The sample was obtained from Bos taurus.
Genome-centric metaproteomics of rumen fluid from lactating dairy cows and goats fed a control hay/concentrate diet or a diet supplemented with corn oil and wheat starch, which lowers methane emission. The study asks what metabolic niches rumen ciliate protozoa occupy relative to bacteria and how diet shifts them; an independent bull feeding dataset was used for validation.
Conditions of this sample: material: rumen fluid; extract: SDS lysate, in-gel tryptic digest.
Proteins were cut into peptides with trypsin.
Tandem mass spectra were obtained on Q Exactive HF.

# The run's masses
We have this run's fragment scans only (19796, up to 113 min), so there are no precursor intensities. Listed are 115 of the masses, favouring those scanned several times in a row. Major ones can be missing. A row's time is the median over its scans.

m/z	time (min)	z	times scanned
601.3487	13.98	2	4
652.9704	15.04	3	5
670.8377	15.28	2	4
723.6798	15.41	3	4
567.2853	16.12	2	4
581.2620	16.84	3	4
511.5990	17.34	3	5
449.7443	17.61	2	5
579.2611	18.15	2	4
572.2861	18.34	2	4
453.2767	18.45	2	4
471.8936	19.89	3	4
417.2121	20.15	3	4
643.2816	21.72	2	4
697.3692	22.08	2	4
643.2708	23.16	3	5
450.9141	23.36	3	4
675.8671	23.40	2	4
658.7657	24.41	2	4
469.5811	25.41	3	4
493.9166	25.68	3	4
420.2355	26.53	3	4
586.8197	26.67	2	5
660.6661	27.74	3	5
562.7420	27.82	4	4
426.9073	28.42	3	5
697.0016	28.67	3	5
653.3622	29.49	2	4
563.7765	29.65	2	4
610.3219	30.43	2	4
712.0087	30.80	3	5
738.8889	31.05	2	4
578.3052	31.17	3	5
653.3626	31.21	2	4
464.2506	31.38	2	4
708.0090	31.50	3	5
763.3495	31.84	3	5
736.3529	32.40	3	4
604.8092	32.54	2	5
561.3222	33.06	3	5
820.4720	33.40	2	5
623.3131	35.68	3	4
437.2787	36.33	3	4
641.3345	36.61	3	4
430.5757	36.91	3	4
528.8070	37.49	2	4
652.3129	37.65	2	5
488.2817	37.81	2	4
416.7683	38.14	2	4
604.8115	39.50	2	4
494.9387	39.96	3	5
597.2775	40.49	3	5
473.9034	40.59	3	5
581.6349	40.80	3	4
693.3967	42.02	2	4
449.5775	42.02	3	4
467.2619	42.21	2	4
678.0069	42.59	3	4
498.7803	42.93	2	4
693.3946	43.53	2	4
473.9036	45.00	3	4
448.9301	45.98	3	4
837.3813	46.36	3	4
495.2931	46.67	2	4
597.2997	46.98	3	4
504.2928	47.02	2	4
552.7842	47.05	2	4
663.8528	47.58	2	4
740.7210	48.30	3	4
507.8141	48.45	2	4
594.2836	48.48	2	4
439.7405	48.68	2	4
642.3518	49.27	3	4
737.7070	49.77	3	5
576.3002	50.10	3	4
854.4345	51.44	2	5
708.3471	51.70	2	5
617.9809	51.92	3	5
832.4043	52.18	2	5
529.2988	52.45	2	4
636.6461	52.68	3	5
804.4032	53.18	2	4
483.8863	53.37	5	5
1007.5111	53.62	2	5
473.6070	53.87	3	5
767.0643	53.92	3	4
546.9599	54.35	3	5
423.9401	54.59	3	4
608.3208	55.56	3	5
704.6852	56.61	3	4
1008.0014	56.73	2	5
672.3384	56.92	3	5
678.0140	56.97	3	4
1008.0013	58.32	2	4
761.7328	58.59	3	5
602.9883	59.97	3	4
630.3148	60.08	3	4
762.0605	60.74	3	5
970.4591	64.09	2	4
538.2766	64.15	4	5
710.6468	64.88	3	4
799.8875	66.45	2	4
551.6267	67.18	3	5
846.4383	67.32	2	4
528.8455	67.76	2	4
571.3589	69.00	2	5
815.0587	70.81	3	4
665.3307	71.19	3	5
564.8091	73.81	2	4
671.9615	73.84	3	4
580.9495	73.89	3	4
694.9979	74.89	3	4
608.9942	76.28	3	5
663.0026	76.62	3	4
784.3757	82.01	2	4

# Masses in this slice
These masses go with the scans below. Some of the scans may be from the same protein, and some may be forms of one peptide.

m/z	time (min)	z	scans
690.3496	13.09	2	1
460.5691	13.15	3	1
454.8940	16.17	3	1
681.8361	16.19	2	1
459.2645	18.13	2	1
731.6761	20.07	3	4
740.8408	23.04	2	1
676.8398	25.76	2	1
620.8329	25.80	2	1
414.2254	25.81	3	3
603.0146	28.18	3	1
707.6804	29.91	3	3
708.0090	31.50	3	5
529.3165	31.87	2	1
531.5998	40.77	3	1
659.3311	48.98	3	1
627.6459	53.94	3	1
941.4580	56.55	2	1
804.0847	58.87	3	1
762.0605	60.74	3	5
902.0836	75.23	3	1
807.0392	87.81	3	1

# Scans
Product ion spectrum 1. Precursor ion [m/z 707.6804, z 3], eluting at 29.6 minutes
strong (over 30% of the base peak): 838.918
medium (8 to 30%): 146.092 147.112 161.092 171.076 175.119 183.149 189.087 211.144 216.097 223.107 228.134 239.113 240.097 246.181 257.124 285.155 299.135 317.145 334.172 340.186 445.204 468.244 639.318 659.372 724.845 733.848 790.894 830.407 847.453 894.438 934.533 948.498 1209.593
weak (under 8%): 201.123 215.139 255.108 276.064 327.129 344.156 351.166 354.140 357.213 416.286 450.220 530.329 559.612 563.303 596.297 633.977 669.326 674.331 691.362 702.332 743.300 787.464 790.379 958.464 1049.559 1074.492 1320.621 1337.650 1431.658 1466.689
Interpreted peaks: [(147.112, "y1 +K"), (246.181, "y2 +V"), (416.286, "y4 +GL"), (530.329, "y5 +N"), (659.372, "y6 +E"), (787.464, "y7 +K"), (934.533, "y8 +F"), (1049.559, "y9 +D"), (1209.593, "y10 +C(+57.02)"), (1337.650, "y11 +Q"), (669.326, "y11++"), (1466.689, "y12 +E"), (733.848, "y12++"), (838.918, "y14++ +PL"), (189.087, "b2 +TS"), (317.145, "b3 +Q"), (445.204, "b4 +Q"), (596.297, "y10-H2O++"), (1320.621, "y11-NH3"), (724.845, "y12-H2O++"), (830.407, "y14-NH3++"), (958.464, "y16-NH3++"), (171.076, "b2-H2O"), (299.135, "b3-H2O"), (894.438, "b8-H2O"), (161.092, "a2"), (183.149, "PL-CO internal"), (211.144, "PL internal"), (216.097, "SQ internal"), (257.124, "QQ internal"), (276.064, "C(+57.02)D internal"), (285.155, "NGL internal"), (340.186, "PLE internal"), (344.156, "SQQ internal"), (468.244, "QPLE internal"), (743.300, "PLEQC(+57.02)D internal")]
Candidates:
  TSQQPLEQC(+57.02)DFKENGLVK: firm
Protein: Cathelicidin-2 (CATHL2, P19660)

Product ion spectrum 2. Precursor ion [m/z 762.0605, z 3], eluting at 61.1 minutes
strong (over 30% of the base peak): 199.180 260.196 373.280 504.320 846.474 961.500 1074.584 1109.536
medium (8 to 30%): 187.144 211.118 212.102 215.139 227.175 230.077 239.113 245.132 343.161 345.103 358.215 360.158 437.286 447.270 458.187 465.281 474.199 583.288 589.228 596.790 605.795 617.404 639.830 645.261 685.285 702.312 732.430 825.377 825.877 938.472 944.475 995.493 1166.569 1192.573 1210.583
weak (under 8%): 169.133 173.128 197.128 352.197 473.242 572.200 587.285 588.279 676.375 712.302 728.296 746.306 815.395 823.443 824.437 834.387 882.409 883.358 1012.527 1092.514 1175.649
Interpreted peaks: no assignments
Candidates: no reliable match

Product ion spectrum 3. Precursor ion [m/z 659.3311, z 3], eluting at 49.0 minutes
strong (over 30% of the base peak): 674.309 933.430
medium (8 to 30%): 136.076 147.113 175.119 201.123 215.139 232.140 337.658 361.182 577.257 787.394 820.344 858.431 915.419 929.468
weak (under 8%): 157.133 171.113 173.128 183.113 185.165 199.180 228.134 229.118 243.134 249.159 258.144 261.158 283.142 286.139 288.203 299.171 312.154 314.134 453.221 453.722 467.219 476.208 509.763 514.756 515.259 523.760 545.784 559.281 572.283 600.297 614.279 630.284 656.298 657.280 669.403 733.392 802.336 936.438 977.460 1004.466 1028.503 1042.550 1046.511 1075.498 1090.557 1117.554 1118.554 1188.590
Interpreted peaks: [(175.119, "y1 +R"), (232.140, "y2 +G"), (361.182, "y3 +E"), (467.219, "y8++"), (201.123, "b2 +IS"), (1042.550, "b9"), (183.113, "b2-H2O"), (173.128, "a2")]
Candidates:
  ISM(+15.99)WIRPAAGWTVEEGR isolated at M+1: fair
Protein: Gamma-glutamylcyclotransferase (GGCT, A0AAA9TPB7), if the peptide is right

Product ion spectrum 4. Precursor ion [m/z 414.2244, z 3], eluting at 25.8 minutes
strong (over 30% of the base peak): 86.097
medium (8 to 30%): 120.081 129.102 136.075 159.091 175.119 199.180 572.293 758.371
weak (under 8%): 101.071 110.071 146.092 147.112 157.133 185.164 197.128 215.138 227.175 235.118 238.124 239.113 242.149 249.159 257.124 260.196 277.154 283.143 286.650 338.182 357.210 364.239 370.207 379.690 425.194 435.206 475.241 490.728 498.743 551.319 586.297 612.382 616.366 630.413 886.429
Interpreted peaks: [(175.119, "y1 +R"), (338.182, "y2 +Y"), (475.241, "y3 +H"), (238.124, "y3++"), (572.293, "y4 +P"), (286.650, "y4++"), (758.371, "y5 +W"), (379.690, "y5++"), (886.429, "y6 +Q"), (227.175, "b2 +II"), (435.206, "y6-NH3++"), (199.180, "a2"), (235.118, "PH internal"), (242.149, "IQ internal"), (257.124, "QQ internal"), (370.207, "IQQ internal"), (86.097, "imm L/I"), (101.071, "imm Q"), (110.071, "imm H"), (136.075, "imm Y"), (159.091, "imm W")]
Candidates:
  IIQQWPHYR: firm
Protein: Peptidoglycan recognition protein 1 (PGLYRP1, Q8SPP7)

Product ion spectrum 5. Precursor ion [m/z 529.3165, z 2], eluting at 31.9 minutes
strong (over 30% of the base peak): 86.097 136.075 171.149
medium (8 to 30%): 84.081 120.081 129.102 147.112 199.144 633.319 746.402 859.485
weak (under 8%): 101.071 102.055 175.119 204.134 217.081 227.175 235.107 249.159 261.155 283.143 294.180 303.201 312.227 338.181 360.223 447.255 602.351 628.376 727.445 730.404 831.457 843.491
Interpreted peaks: [(147.112, "y1 +K"), (204.134, "y2 +G"), (303.201, "y3 +V"), (360.223, "y4 +G"), (447.255, "y5 +S"), (633.319, "y7 +GE"), (746.402, "y8 +I"), (859.485, "y9 +L"), (199.144, "b2 +VV"), (312.227, "b3 +L"), (129.102, "y1-H2O"), (171.149, "a2"), (217.081, "ES internal"), (227.175, "LI internal"), (84.081, "imm K-NH3"), (86.097, "imm L/I"), (102.055, "imm E")]
Candidates:
  VVLIGESGVGK: firm
Protein: Ras-related protein Rab-25 (RAB25, Q58DW6)

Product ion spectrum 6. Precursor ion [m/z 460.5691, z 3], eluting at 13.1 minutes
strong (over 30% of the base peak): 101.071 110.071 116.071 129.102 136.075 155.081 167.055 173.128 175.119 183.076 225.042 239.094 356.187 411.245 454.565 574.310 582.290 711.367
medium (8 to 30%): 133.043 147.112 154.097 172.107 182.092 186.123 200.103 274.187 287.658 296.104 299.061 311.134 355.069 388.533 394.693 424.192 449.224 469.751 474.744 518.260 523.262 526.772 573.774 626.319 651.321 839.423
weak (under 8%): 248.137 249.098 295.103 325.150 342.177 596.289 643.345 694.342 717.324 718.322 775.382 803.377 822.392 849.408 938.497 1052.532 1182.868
Interpreted peaks: [(175.119, "y1 +R"), (274.187, "y2 +V"), (411.245, "y3 +H"), (574.310, "y4 +Y"), (287.658, "y4++"), (711.367, "y5 +H"), (356.187, "y5++"), (839.423, "y6 +Q"), (938.497, "y7 +V"), (469.751, "y7++"), (1052.532, "y8 +N"), (526.772, "y8++"), (626.319, "y10++ +AQ"), (200.103, "b2 +QA"), (694.342, "y5-NH3"), (822.392, "y6-NH3"), (518.260, "y8-NH3++"), (582.290, "y9-NH3++"), (182.092, "b2-H2O"), (183.076, "b2-NH3"), (311.134, "b3-NH3"), (424.192, "b4-H2O"), (523.262, "b5-H2O"), (651.321, "b6-H2O"), (394.693, "b7-H2O++"), (101.071, "a1"), (172.107, "a2"), (454.565, "p-H2O+++"), (342.177, "QNV internal"), (110.071, "imm H"), (136.075, "imm Y")]
Candidates:
  QAQNVQHYHVR: firm
Protein: a variant or close relative of Peptidoglycan recognition protein 1 (PGLYRP1, Q8SPP7)

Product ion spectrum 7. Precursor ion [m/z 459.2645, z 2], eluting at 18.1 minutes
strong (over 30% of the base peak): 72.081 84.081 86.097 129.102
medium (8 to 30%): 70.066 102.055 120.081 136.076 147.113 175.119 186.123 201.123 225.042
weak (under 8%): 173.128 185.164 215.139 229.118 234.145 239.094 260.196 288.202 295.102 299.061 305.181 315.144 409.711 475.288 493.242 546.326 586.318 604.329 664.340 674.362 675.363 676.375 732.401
Interpreted peaks: [(147.113, "y1 +K"), (234.145, "y2 +S"), (305.181, "y3 +A"), (546.326, "y6 +GAL"), (732.401, "y7 +W"), (186.123, "b2 +GK"), (129.102, "y1-H2O"), (201.123, "y4-NH3++"), (315.144, "WGA internal"), (84.081, "imm K-NH3"), (86.097, "imm L/I")]
Candidates:
  GKWGALASK: firm
Protein: Peptidoglycan recognition protein 1 (PGLYRP1, Q8SPP7)

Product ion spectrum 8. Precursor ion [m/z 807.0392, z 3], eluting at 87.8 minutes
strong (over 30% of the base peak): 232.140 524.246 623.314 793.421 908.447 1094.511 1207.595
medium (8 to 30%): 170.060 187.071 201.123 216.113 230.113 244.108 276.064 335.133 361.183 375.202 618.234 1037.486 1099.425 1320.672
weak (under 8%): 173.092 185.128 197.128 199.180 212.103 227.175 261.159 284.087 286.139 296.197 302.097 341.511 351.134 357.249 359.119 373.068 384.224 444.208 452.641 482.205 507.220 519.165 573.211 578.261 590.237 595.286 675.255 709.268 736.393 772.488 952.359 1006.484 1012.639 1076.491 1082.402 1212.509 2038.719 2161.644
Interpreted peaks: [(232.140, "y2 +GR"), (361.183, "y3 +E"), (524.246, "y4 +Y"), (623.314, "y5 +V"), (736.393, "y6 +L"), (793.421, "y7 +G"), (908.447, "y8 +D"), (1037.486, "y9 +E"), (1094.511, "y10 +G"), (1207.595, "y11 +I"), (1320.672, "y12 +L"), (244.108, "b2 +GW"), (519.165, "b4 +C(+57.02)D"), (618.234, "b5 +V"), (675.255, "b6 +G"), (952.359, "b8 +YN"), (1099.425, "b9 +F"), (1212.509, "b10 +L"), (507.220, "y4-NH3"), (1076.491, "y10-H2O"), (1082.402, "b9-NH3"), (216.113, "a2"), (590.237, "a5"), (187.071, "GE internal"), (199.180, "LI-CO internal"), (227.175, "LI internal"), (261.159, "FL internal"), (276.064, "C(+57.02)D internal"), (284.087, "GED-H2O internal"), (286.139, "DGL internal"), (302.097, "GED internal"), (335.133, "GYN internal"), (359.119, "GEDG internal"), (375.202, "NFL internal"), (482.205, "GYNF internal")]
Candidates:
  GWC(+57.02)DVGYNFLIGEDGLVYEGR: firm
Protein: Peptidoglycan recognition protein 1 (PGLYRP1, Q8SPP7)

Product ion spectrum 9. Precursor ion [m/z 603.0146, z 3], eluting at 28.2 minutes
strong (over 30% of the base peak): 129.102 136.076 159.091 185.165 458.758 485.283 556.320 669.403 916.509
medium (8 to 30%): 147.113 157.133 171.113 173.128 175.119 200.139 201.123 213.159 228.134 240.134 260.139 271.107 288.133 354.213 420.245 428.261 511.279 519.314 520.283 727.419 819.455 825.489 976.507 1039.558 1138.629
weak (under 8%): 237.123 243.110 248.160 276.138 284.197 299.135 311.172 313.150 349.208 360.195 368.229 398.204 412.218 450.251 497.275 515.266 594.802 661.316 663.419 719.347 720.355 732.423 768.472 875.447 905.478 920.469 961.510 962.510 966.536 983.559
Interpreted peaks: no assignments
Candidates: no reliable match

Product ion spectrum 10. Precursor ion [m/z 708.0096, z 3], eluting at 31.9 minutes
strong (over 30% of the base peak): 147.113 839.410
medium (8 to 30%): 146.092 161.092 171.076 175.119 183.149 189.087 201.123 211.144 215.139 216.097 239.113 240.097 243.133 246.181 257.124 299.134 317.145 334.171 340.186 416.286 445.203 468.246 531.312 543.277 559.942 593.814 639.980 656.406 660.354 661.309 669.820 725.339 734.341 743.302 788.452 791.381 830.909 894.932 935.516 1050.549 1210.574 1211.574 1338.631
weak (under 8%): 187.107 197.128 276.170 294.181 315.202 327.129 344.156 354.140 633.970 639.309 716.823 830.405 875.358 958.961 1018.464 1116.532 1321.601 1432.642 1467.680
Relative to scan 1, this peptide measures about 0.99 Da heavier. The peaks in common include that scan's b2, b3, b4, y1, y2 and y4. Shifted by that mass: that scan's y5 to 531.312, y6 to 660.354, y7 to 788.452, y8 to 935.516, y9 to 1050.549.
Interpreted peaks: [(147.113, "y1 +K"), (246.181, "y2 +V"), (416.286, "y4 +GL"), (531.312, "y5 +N(+0.98)"), (660.354, "y6 +E"), (788.452, "y7 +K"), (935.516, "y8 +F"), (1050.549, "y9 +D"), (1210.574, "y10 +C(+57.02)"), (1338.631, "y11 +Q"), (669.820, "y11++"), (1467.680, "y12 +E"), (734.341, "y12++"), (839.410, "y14++ +PL"), (189.087, "b2 +TS"), (317.145, "b3 +Q"), (445.203, "b4 +Q"), (1321.601, "y11-NH3"), (661.309, "y11-NH3++"), (725.339, "y12-H2O++"), (830.405, "y14-H2O++"), (894.932, "y15-NH3++"), (958.961, "y16-NH3++"), (171.076, "b2-H2O"), (299.134, "b3-H2O"), (161.092, "a2"), (183.149, "PL-CO internal"), (211.144, "PL internal"), (215.139, "LE-CO internal"), (216.097, "SQ internal"), (243.133, "LE internal"), (257.124, "QQ internal"), (276.170, "FK internal"), (340.186, "PLE internal"), (344.156, "SQQ internal"), (468.246, "QPLE internal"), (743.302, "PLEQC(+57.02)D internal"), (830.909, "y14-H2O++ 13C"), (1211.574, "y10 13C")]
Candidates:
  TSQQPLEQC(+57.02)DFKEN(+0.98)GLVK: firm
Protein: Cathelicidin-2 (CATHL2, P19660)

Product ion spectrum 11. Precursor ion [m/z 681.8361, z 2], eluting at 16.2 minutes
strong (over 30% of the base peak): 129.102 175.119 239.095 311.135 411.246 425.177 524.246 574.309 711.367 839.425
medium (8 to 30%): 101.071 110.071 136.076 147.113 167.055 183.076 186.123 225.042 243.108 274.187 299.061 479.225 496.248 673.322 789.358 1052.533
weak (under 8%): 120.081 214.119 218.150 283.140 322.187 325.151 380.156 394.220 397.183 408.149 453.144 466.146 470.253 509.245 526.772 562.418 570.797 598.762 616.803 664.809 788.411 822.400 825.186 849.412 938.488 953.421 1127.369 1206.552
Against scan 6, this peptide measures about 17.03 Da lighter. Shared peaks include scan 6's y2, y3, y4, y5, y6, y7, y8 and y8++. Shifted by that mass: scan 6's b2 to 183.076.
Interpreted peaks: [(175.119, "y1 +R"), (274.187, "y2 +V"), (411.246, "y3 +H"), (574.309, "y4 +Y"), (711.367, "y5 +H"), (839.425, "y6 +Q"), (938.488, "y7 +V"), (1052.533, "y8 +N"), (526.772, "y8++"), (183.076, "b2 +(-17.03)-QA"), (311.135, "b3 +Q"), (425.177, "b4 +N"), (524.246, "b5 +V"), (789.358, "b7 +QH"), (394.220, "y3-NH3"), (822.400, "y6-NH3"), (408.149, "b4-NH3"), (283.140, "a3"), (397.183, "a4"), (496.248, "a5"), (673.322, "p-NH3++"), (186.123, "NV-CO internal"), (214.119, "NV internal"), (243.108, "QN internal"), (101.071, "imm Q"), (110.071, "imm H"), (136.076, "imm Y")]
Candidates:
  (-17.03)-QAQNVQHYHVR: firm
Protein: a variant or close relative of Peptidoglycan recognition protein 1 (PGLYRP1, Q8SPP7)

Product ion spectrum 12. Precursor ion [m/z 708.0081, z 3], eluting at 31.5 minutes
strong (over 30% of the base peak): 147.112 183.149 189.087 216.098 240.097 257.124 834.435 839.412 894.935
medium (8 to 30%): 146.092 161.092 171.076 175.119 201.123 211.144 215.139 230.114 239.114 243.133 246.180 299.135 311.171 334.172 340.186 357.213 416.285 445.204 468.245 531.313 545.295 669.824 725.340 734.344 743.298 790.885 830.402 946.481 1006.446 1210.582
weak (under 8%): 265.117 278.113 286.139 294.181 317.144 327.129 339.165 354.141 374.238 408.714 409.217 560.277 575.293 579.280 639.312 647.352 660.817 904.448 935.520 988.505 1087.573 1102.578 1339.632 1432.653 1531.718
Same precursor as scan 10 and at about the same time. Recurring here: that scan's y2, y4, y5, y8, y10, y11++, y12++ and y14++.
Interpreted peaks: [(147.112, "y1 +K"), (246.180, "y2 +V"), (416.285, "y4 +GL"), (531.313, "y5 +N(+0.98)"), (935.520, "y8 +FKE"), (1210.582, "y10 +C(+57.02)D"), (669.824, "y11++ +Q"), (734.344, "y12++ +E"), (790.885, "y13++ +L"), (839.412, "y14++ +P"), (189.087, "b2 +TS"), (317.144, "b3 +Q"), (445.204, "b4 +Q"), (660.817, "y11-H2O++"), (725.340, "y12-H2O++"), (830.402, "y14-H2O++"), (894.935, "y15-NH3++"), (171.076, "b2-H2O"), (299.135, "b3-H2O"), (161.092, "a2"), (183.149, "PL-CO internal"), (211.144, "PL internal"), (215.139, "LE-CO internal"), (216.098, "SQ internal"), (243.133, "LE internal"), (257.124, "QQ internal"), (286.139, "N(+0.98)GL internal"), (340.186, "PLE internal"), (468.245, "QPLE internal"), (743.298, "PLEQC(+57.02)D internal")]
Candidates:
  TSQQPLEQC(+57.02)DFKEN(+0.98)GLVK: firm
Protein: Cathelicidin-2 (CATHL2, P19660)

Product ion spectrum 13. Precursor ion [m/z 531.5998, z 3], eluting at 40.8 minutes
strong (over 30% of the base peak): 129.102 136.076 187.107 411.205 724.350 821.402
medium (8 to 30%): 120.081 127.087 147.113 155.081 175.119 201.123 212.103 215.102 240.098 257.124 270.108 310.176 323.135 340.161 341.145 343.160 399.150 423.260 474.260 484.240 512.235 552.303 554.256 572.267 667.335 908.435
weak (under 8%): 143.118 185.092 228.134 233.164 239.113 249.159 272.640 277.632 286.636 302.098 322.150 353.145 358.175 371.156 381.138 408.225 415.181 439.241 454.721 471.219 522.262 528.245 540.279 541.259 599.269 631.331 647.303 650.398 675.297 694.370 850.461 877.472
Interpreted peaks: [(147.113, "y1 +K"), (310.176, "y2 +Y"), (423.260, "y3 +L"), (552.303, "y4 +E"), (667.335, "y5 +D"), (724.350, "y6 +G"), (821.402, "y7 +P"), (411.205, "y7++"), (908.435, "y8 +S"), (454.721, "y8++"), (215.102, "b2 +DV"), (343.160, "b3 +Q"), (471.219, "b4 +Q"), (572.267, "b5 +T"), (129.102, "y1-H2O"), (554.256, "b5-H2O"), (187.107, "a2"), (127.087, "PG-CO internal"), (155.081, "PG internal"), (185.092, "SP internal"), (201.123, "LS internal"), (228.134, "VQ internal"), (257.124, "QQ internal"), (270.108, "PGD internal"), (302.098, "GDE internal"), (399.150, "PGDE internal"), (415.181, "GDEL internal"), (512.235, "PGDEL internal"), (675.297, "PGDELY internal"), (136.076, "imm Y")]
Candidates:
  DVQQTLSPGDELYK: firm
Protein: Peptidoglycan recognition protein 1 (PGLYRP1, Q8SPP7)

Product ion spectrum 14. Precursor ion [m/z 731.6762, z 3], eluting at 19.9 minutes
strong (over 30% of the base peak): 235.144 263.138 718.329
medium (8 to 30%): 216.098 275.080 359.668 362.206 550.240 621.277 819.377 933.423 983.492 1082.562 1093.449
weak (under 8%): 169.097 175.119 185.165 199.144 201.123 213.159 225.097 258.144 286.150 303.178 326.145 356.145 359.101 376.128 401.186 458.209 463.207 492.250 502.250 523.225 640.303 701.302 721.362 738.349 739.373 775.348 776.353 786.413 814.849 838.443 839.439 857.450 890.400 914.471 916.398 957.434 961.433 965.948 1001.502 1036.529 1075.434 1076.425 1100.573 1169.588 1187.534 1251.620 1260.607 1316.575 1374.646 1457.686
Interpreted peaks: [(175.119, "y1 +R"), (303.178, "y2 +Q"), (463.207, "y3 +C(+57.02)"), (550.240, "y4 +S"), (621.277, "y5 +A"), (718.329, "y6 +P"), (359.668, "y6++"), (819.377, "y7 +T"), (933.423, "y8 +N"), (1093.449, "y9 +C(+57.02)"), (965.948, "y18++"), (263.138, "b2 +YV"), (362.206, "b3 +V"), (786.413, "b7"), (857.450, "b8 +A"), (914.471, "b9 +G"), (1001.502, "b10 +S"), (1100.573, "b11 +V"), (1260.607, "b12 +C(+57.02)"), (1374.646, "b13 +N"), (738.349, "b14++ +T"), (286.150, "y2-NH3"), (701.302, "y6-NH3"), (401.186, "y7-H2O++"), (458.209, "y8-H2O++"), (1075.434, "y9-H2O"), (1076.425, "y9-NH3"), (814.849, "y15-NH3++"), (957.434, "y18-NH3++"), (839.439, "b8-H2O"), (983.492, "b10-H2O"), (492.250, "b10-H2O++"), (1082.562, "b11-H2O"), (1457.686, "b14-H2O"), (235.144, "a2"), (169.097, "PA internal"), (199.144, "VV internal"), (216.098, "NT internal"), (225.097, "SH internal"), (275.080, "C(+57.02)N internal"), (326.145, "SHT internal"), (376.128, "C(+57.02)NT internal")]
Candidates:
  YVVVSHTAGSVC(+57.02)NTPASC(+57.02)QR: firm
Protein: Peptidoglycan recognition protein 1 (PGLYRP1, Q8SPP7)

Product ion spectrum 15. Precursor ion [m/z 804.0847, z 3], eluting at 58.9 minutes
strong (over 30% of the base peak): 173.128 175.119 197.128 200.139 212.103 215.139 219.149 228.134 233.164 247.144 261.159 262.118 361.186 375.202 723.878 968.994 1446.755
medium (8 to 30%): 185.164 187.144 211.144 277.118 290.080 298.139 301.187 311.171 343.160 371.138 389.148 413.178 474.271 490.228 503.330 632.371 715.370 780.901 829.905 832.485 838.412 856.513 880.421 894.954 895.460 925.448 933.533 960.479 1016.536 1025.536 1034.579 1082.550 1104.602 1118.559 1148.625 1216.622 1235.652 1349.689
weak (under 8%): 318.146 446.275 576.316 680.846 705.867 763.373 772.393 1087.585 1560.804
Interpreted peaks: no assignments
Candidates: unassigned

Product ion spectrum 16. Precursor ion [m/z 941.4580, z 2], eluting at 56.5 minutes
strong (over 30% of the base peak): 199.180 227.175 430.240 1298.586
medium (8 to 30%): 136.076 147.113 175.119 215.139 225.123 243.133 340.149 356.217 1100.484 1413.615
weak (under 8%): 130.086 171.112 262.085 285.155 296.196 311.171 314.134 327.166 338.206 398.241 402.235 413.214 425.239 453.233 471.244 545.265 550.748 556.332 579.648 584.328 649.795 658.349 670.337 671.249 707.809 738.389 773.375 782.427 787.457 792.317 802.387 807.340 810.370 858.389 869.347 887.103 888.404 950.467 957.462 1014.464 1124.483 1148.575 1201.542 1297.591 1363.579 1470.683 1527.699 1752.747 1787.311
Interpreted peaks: [(175.119, "y1 +R"), (430.240, "y4 +PGT"), (545.265, "y5 +D"), (658.349, "y6 +L"), (773.375, "y7 +D"), (888.404, "y8 +D"), (1100.484, "y10 +PN(+0.98)"), (550.748, "y10++"), (1201.542, "y11 +T"), (1298.586, "y12 +P"), (649.795, "y12++"), (1413.615, "y13 +D"), (227.175, "b2 +LL"), (356.217, "b3 +E"), (584.328, "b5 +LD"), (782.427, "b7 +PT"), (413.214, "y4-NH3"), (338.206, "b3-H2O"), (199.180, "a2"), (556.332, "a5"), (215.139, "LE-CO internal"), (225.123, "LE-H2O internal"), (243.133, "LE internal"), (314.134, "DPT internal"), (471.244, "LELD internal"), (671.249, "PN(+0.98)DDLD internal")]
Candidates:
  LLELDPTPN(+0.98)DDLDPGTR: firm
Protein: Cathelicidin-2 (CATHL2, P19660)

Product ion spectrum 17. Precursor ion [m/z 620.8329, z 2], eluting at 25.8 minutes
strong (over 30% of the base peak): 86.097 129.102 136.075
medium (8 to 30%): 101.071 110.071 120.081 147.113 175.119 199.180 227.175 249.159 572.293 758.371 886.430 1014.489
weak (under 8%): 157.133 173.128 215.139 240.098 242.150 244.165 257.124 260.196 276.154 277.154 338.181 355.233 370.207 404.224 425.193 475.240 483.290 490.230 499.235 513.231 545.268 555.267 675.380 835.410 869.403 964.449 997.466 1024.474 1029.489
Same neutral mass as scan 4, at another charge and at about the same time. Recurring here: that scan's b2, y1, y2, y3, y4, y5 and y6.
Interpreted peaks: [(175.119, "y1 +R"), (338.181, "y2 +Y"), (475.240, "y3 +H"), (572.293, "y4 +P"), (758.371, "y5 +W"), (886.430, "y6 +Q"), (1014.489, "y7 +Q"), (227.175, "b2 +II"), (355.233, "b3 +Q"), (483.290, "b4 +Q"), (555.267, "y4-NH3"), (869.403, "y6-NH3"), (997.466, "y7-NH3"), (499.235, "y7-NH3++"), (199.180, "a2"), (242.150, "IQ internal"), (257.124, "QQ internal"), (370.207, "IQQ internal"), (86.097, "imm L/I"), (101.071, "imm Q"), (110.071, "imm H"), (136.075, "imm Y")]
Candidates:
  IIQQWPHYR: firm
Protein: Peptidoglycan recognition protein 1 (PGLYRP1, Q8SPP7)

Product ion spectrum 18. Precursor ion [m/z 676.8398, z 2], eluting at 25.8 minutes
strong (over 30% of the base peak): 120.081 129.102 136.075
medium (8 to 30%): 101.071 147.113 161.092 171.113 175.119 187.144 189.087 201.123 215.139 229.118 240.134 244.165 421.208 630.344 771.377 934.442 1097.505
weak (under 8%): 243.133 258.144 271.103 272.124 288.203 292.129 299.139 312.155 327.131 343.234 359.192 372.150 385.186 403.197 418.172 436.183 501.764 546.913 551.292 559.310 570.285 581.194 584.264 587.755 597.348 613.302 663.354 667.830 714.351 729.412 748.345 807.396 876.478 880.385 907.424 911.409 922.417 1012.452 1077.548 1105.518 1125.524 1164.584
Interpreted peaks: [(147.113, "y1 +K"), (244.165, "y2 +P"), (343.234, "y3 +V"), (559.310, "y5 +TD"), (630.344, "y6 +A"), (729.412, "y7 +V"), (876.478, "y8 +F"), (1077.548, "y11 +GGS"), (1164.584, "y12 +S"), (189.087, "b2 +TS"), (129.102, "y1-H2O"), (501.764, "y10-H2O++"), (372.150, "b5-H2O"), (161.092, "a2"), (667.830, "p-H2O++"), (292.129, "GSF internal"), (312.155, "DVP internal"), (120.081, "imm F")]
Candidates:
  TSSGGSFVATDVPK: firm
Protein: Calcium-activated chloride channel regulator 1 (CLCA1, F1MGZ5)

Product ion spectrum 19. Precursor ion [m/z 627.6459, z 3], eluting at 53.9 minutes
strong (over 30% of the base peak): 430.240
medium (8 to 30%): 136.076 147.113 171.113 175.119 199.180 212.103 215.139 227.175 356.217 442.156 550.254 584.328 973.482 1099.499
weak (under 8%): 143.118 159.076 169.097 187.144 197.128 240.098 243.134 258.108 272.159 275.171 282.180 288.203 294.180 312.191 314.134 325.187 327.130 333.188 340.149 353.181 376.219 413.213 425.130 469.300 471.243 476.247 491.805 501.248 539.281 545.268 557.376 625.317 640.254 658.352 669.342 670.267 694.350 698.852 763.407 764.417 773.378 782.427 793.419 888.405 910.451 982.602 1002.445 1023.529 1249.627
Against scan 16, this peptide measures about 0.99 Da lighter. Shared peaks include scan 16's b5, b7, y1, y4, y5, y6, y7 and y8. Moved by the same mass, divided by the ion's charge: that scan's y10 to 1099.499, y10++ to 550.254.
Interpreted peaks: [(175.119, "y1 +R"), (333.188, "y3 +GT"), (430.240, "y4 +P"), (545.268, "y5 +D"), (658.352, "y6 +L"), (773.378, "y7 +D"), (888.405, "y8 +D"), (1002.445, "y9 +N"), (1099.499, "y10 +P"), (550.254, "y10++"), (227.175, "b2 +LL"), (356.217, "b3 +E"), (469.300, "b4 +L"), (584.328, "b5 +D"), (782.427, "b7 +PT"), (413.213, "y4-NH3"), (764.417, "b7-H2O"), (199.180, "a2"), (159.076, "GT internal"), (212.103, "PN internal"), (215.139, "LE-CO internal"), (243.134, "LE internal"), (314.134, "DPT internal"), (327.130, "PND internal"), (442.156, "PNDD internal"), (471.243, "LELD internal"), (640.254, "PTPNDD internal"), (670.267, "PNDDLD internal")]
Candidates:
  LLELDPTPNDDLDPGTR: firm
Protein: Cathelicidin-2 (CATHL2, P19660)

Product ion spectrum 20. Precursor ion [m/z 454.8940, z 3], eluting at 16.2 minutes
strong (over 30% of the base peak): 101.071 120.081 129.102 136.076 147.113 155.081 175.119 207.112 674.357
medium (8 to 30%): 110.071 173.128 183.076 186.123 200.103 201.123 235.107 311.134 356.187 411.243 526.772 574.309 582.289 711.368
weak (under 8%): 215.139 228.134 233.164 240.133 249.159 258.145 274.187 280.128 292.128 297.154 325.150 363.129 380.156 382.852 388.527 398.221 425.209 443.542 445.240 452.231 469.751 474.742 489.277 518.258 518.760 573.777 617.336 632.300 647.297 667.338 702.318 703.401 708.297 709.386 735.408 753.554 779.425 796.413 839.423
The same neutral mass as scan 11, at another charge and at about the same time. Recurring here: scan 11's b3, y1, y2, y3, y4, y5, y6 and y8++.
Interpreted peaks: [(175.119, "y1 +R"), (274.187, "y2 +V"), (411.243, "y3 +H"), (574.309, "y4 +Y"), (711.368, "y5 +H"), (356.187, "y5++"), (839.423, "y6 +Q"), (469.751, "y7++ +V"), (526.772, "y8++ +N"), (183.076, "b2 +(-17.03)-QA"), (311.134, "b3 +Q"), (518.258, "y8-NH3++"), (582.289, "y9-NH3++"), (155.081, "a2"), (101.071, "imm Q"), (110.071, "imm H"), (136.076, "imm Y"), (518.760, "y8-NH3++ 13C")]
Candidates:
  (-17.03)-QAQNVQHYHVR: firm
Protein: a variant or close relative of Peptidoglycan recognition protein 1 (PGLYRP1, Q8SPP7)

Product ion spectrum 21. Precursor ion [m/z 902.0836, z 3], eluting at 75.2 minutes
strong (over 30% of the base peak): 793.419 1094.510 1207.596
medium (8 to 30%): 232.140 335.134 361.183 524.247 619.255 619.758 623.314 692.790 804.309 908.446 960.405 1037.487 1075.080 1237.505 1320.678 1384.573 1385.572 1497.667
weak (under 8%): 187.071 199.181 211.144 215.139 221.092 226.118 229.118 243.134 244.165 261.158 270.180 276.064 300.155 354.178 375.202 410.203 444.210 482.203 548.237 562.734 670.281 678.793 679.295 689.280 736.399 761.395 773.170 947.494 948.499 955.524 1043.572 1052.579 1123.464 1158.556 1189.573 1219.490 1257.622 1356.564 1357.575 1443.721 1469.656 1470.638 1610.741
Against scan 8, the neutral mass is about 285.13 Da heavier. Shared peaks include that scan's y5, y6, y7, y8, y9, y10, y11 and y12. Shifted by that mass: scan 8's b4 to 804.309 (b6 here), b6 to 960.405 (b8 here), b8 to 1237.505 (b10 here), b9 to 1384.573 (b11 here), b10 to 1497.667 (b12 here).
Interpreted peaks: [(232.140, "y2 +GR"), (361.183, "y3 +E"), (524.247, "y4 +Y"), (623.314, "y5 +V"), (736.399, "y6 +L"), (793.419, "y7 +G"), (908.446, "y8 +D"), (1037.487, "y9 +E"), (1094.510, "y10 +G"), (1207.596, "y11 +I"), (1320.678, "y12 +L"), (689.280, "b5"), (804.309, "b6 +D"), (960.405, "b8 +VG"), (1123.464, "b9 +Y"), (1237.505, "b10 +N"), (619.255, "b10++"), (1384.573, "b11 +F"), (692.790, "b11++"), (1497.667, "b12 +L"), (1610.741, "b13 +I"), (1189.573, "y11-H2O"), (1219.490, "b10-H2O"), (1469.656, "a12"), (187.071, "GE internal"), (221.092, "GY internal"), (261.158, "FL internal"), (270.180, "GLV internal"), (276.064, "C(+57.02)D internal"), (300.155, "IGE internal"), (335.134, "GYN internal"), (375.202, "NFL internal"), (482.203, "GYNF internal"), (619.758, "b10++ 13C"), (1385.572, "b11 13C")]
Candidates:
  ERGWC(+57.02)DVGYNFLIGEDGLVYEGR: firm
Protein: Peptidoglycan recognition protein 1 (PGLYRP1, Q8SPP7)

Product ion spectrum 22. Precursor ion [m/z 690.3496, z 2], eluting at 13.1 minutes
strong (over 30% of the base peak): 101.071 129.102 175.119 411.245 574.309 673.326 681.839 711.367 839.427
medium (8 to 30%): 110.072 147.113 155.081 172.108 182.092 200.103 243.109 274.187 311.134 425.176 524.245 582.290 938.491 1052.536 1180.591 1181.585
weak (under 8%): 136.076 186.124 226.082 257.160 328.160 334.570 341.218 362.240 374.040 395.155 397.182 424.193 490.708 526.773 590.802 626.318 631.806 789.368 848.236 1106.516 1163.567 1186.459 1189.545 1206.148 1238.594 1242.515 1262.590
The same neutral mass as scan 6, in a different charge state and at about the same time. The peaks in common include scan 6's y3, y4, y5, y6, y7, y8, y8++ and y10++.
Interpreted peaks: [(175.119, "y1 +R"), (274.187, "y2 +V"), (411.245, "y3 +H"), (574.309, "y4 +Y"), (711.367, "y5 +H"), (839.427, "y6 +Q"), (938.491, "y7 +V"), (1052.536, "y8 +N"), (526.773, "y8++"), (1180.591, "y9 +Q"), (590.802, "y9++"), (626.318, "y10++ +A"), (200.103, "b2 +QA"), (328.160, "b3 +Q"), (1106.516, "b9"), (257.160, "y2-NH3"), (1163.567, "y9-NH3"), (582.290, "y9-NH3++"), (182.092, "b2-H2O"), (311.134, "b3-NH3"), (424.193, "b4-H2O"), (425.176, "b4-NH3"), (524.245, "b5-NH3"), (789.368, "b7-NH3"), (101.071, "a1"), (172.108, "a2"), (681.839, "p-NH3++"), (243.109, "QN internal"), (110.072, "imm H"), (136.076, "imm Y"), (1181.585, "y9 13C")]
Candidates:
  QAQNVQHYHVR: firm
Protein: a variant or close relative of Peptidoglycan recognition protein 1 (PGLYRP1, Q8SPP7)

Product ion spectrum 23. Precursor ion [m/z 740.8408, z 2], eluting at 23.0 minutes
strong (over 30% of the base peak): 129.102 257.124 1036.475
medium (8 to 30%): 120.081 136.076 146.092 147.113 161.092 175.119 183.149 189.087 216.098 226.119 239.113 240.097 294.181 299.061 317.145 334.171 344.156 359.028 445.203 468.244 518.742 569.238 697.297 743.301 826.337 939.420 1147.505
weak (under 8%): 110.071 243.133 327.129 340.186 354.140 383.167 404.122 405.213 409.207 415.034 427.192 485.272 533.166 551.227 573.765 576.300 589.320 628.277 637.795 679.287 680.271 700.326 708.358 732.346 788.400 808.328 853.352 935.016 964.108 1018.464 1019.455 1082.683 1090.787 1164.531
Relative to scan 1, this peptide measures about 640.35 Da lighter. The peaks in common include scan 1's b2, b3, b4 and y1. Shifted by that mass: that scan's y8 to 294.181 (y2 here), y9 to 409.207 (y3 here), y10 to 569.238 (y4 here), y11 to 697.297 (y5 here), y12 to 826.337 (y6 here).
Interpreted peaks: [(147.113, "y1 +K"), (294.181, "y2 +F"), (409.207, "y3 +D"), (569.238, "y4 +C(+57.02)"), (697.297, "y5 +Q"), (826.337, "y6 +E"), (939.420, "y7 +L"), (1036.475, "y8 +P"), (518.742, "y8++"), (1164.531, "y9 +Q"), (189.087, "b2 +TS"), (317.145, "b3 +Q"), (445.203, "b4 +Q"), (129.102, "y1-H2O"), (551.227, "y4-H2O"), (679.287, "y5-H2O"), (680.271, "y5-NH3"), (808.328, "y6-H2O"), (1018.464, "y8-H2O"), (1019.455, "y8-NH3"), (1147.505, "y9-NH3"), (573.765, "y9-H2O++"), (637.795, "y10-H2O++"), (427.192, "b4-H2O"), (161.092, "a2"), (216.098, "SQ internal"), (226.119, "QP internal"), (243.133, "LE internal"), (257.124, "QQ internal"), (340.186, "PLE internal"), (344.156, "SQQ internal"), (404.122, "QC(+57.02)D internal"), (468.244, "QPLE internal"), (533.166, "EQC(+57.02)D internal"), (628.277, "PLEQC(+57.02) internal"), (743.301, "PLEQC(+57.02)D internal"), (120.081, "imm F")]
Candidates:
  TSQQPLEQC(+57.02)DFK: firm
Protein: Cathelicidin-2 (CATHL2, P19660)

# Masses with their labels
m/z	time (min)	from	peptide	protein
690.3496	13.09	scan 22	QAQNVQHYHVR	a variant or close relative of PGLYRP1
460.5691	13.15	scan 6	QAQNVQHYHVR	a variant or close relative of PGLYRP1
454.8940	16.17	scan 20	(-17.03)-QAQNVQHYHVR	a variant or close relative of PGLYRP1
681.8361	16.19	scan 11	(-17.03)-QAQNVQHYHVR	a variant or close relative of PGLYRP1
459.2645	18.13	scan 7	GKWGALASK	PGLYRP1
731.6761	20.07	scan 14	YVVVSHTAGSVC(+57.02)NTPASC(+57.02)QR	PGLYRP1
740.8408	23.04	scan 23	TSQQPLEQC(+57.02)DFK	CATHL2
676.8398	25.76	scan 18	TSSGGSFVATDVPK	CLCA1
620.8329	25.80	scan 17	IIQQWPHYR	PGLYRP1
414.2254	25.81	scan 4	IIQQWPHYR	PGLYRP1
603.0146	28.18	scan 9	unassigned	-
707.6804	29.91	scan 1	TSQQPLEQC(+57.02)DFKENGLVK	CATHL2
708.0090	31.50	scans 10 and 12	TSQQPLEQC(+57.02)DFKEN(+0.98)GLVK	CATHL2
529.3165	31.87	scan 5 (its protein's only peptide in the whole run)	VVLIGESGVGK	RAB25 (rests on one peptide)
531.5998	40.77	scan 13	DVQQTLSPGDELYK	PGLYRP1
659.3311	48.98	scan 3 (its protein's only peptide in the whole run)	ISM(+15.99)WIRPAAGWTVEEGR isolated at M+1 (uncertain)	GGCT, if the peptide is right (rests on one peptide)
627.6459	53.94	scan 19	LLELDPTPNDDLDPGTR	CATHL2
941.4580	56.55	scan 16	LLELDPTPN(+0.98)DDLDPGTR	CATHL2
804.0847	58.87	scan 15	unassigned	-
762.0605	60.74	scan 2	unassigned	-
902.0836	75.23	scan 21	ERGWC(+57.02)DVGYNFLIGEDGLVYEGR	PGLYRP1
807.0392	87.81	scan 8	GWC(+57.02)DVGYNFLIGEDGLVYEGR	PGLYRP1

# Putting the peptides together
- Scans 1, 10, 12, 16, 19 and 23: 3 peptides of Cathelicidin-2 (CATHL2, P19660). These scans cover residues 57-73 and 88-105 of its 176 residues.
- Scans 4, 6, 7, 8, 11, 13, 14, 17, 20, 21 and 22: 7 peptides of Peptidoglycan recognition protein 1 (PGLYRP1, Q8SPP7) or of its close relatives.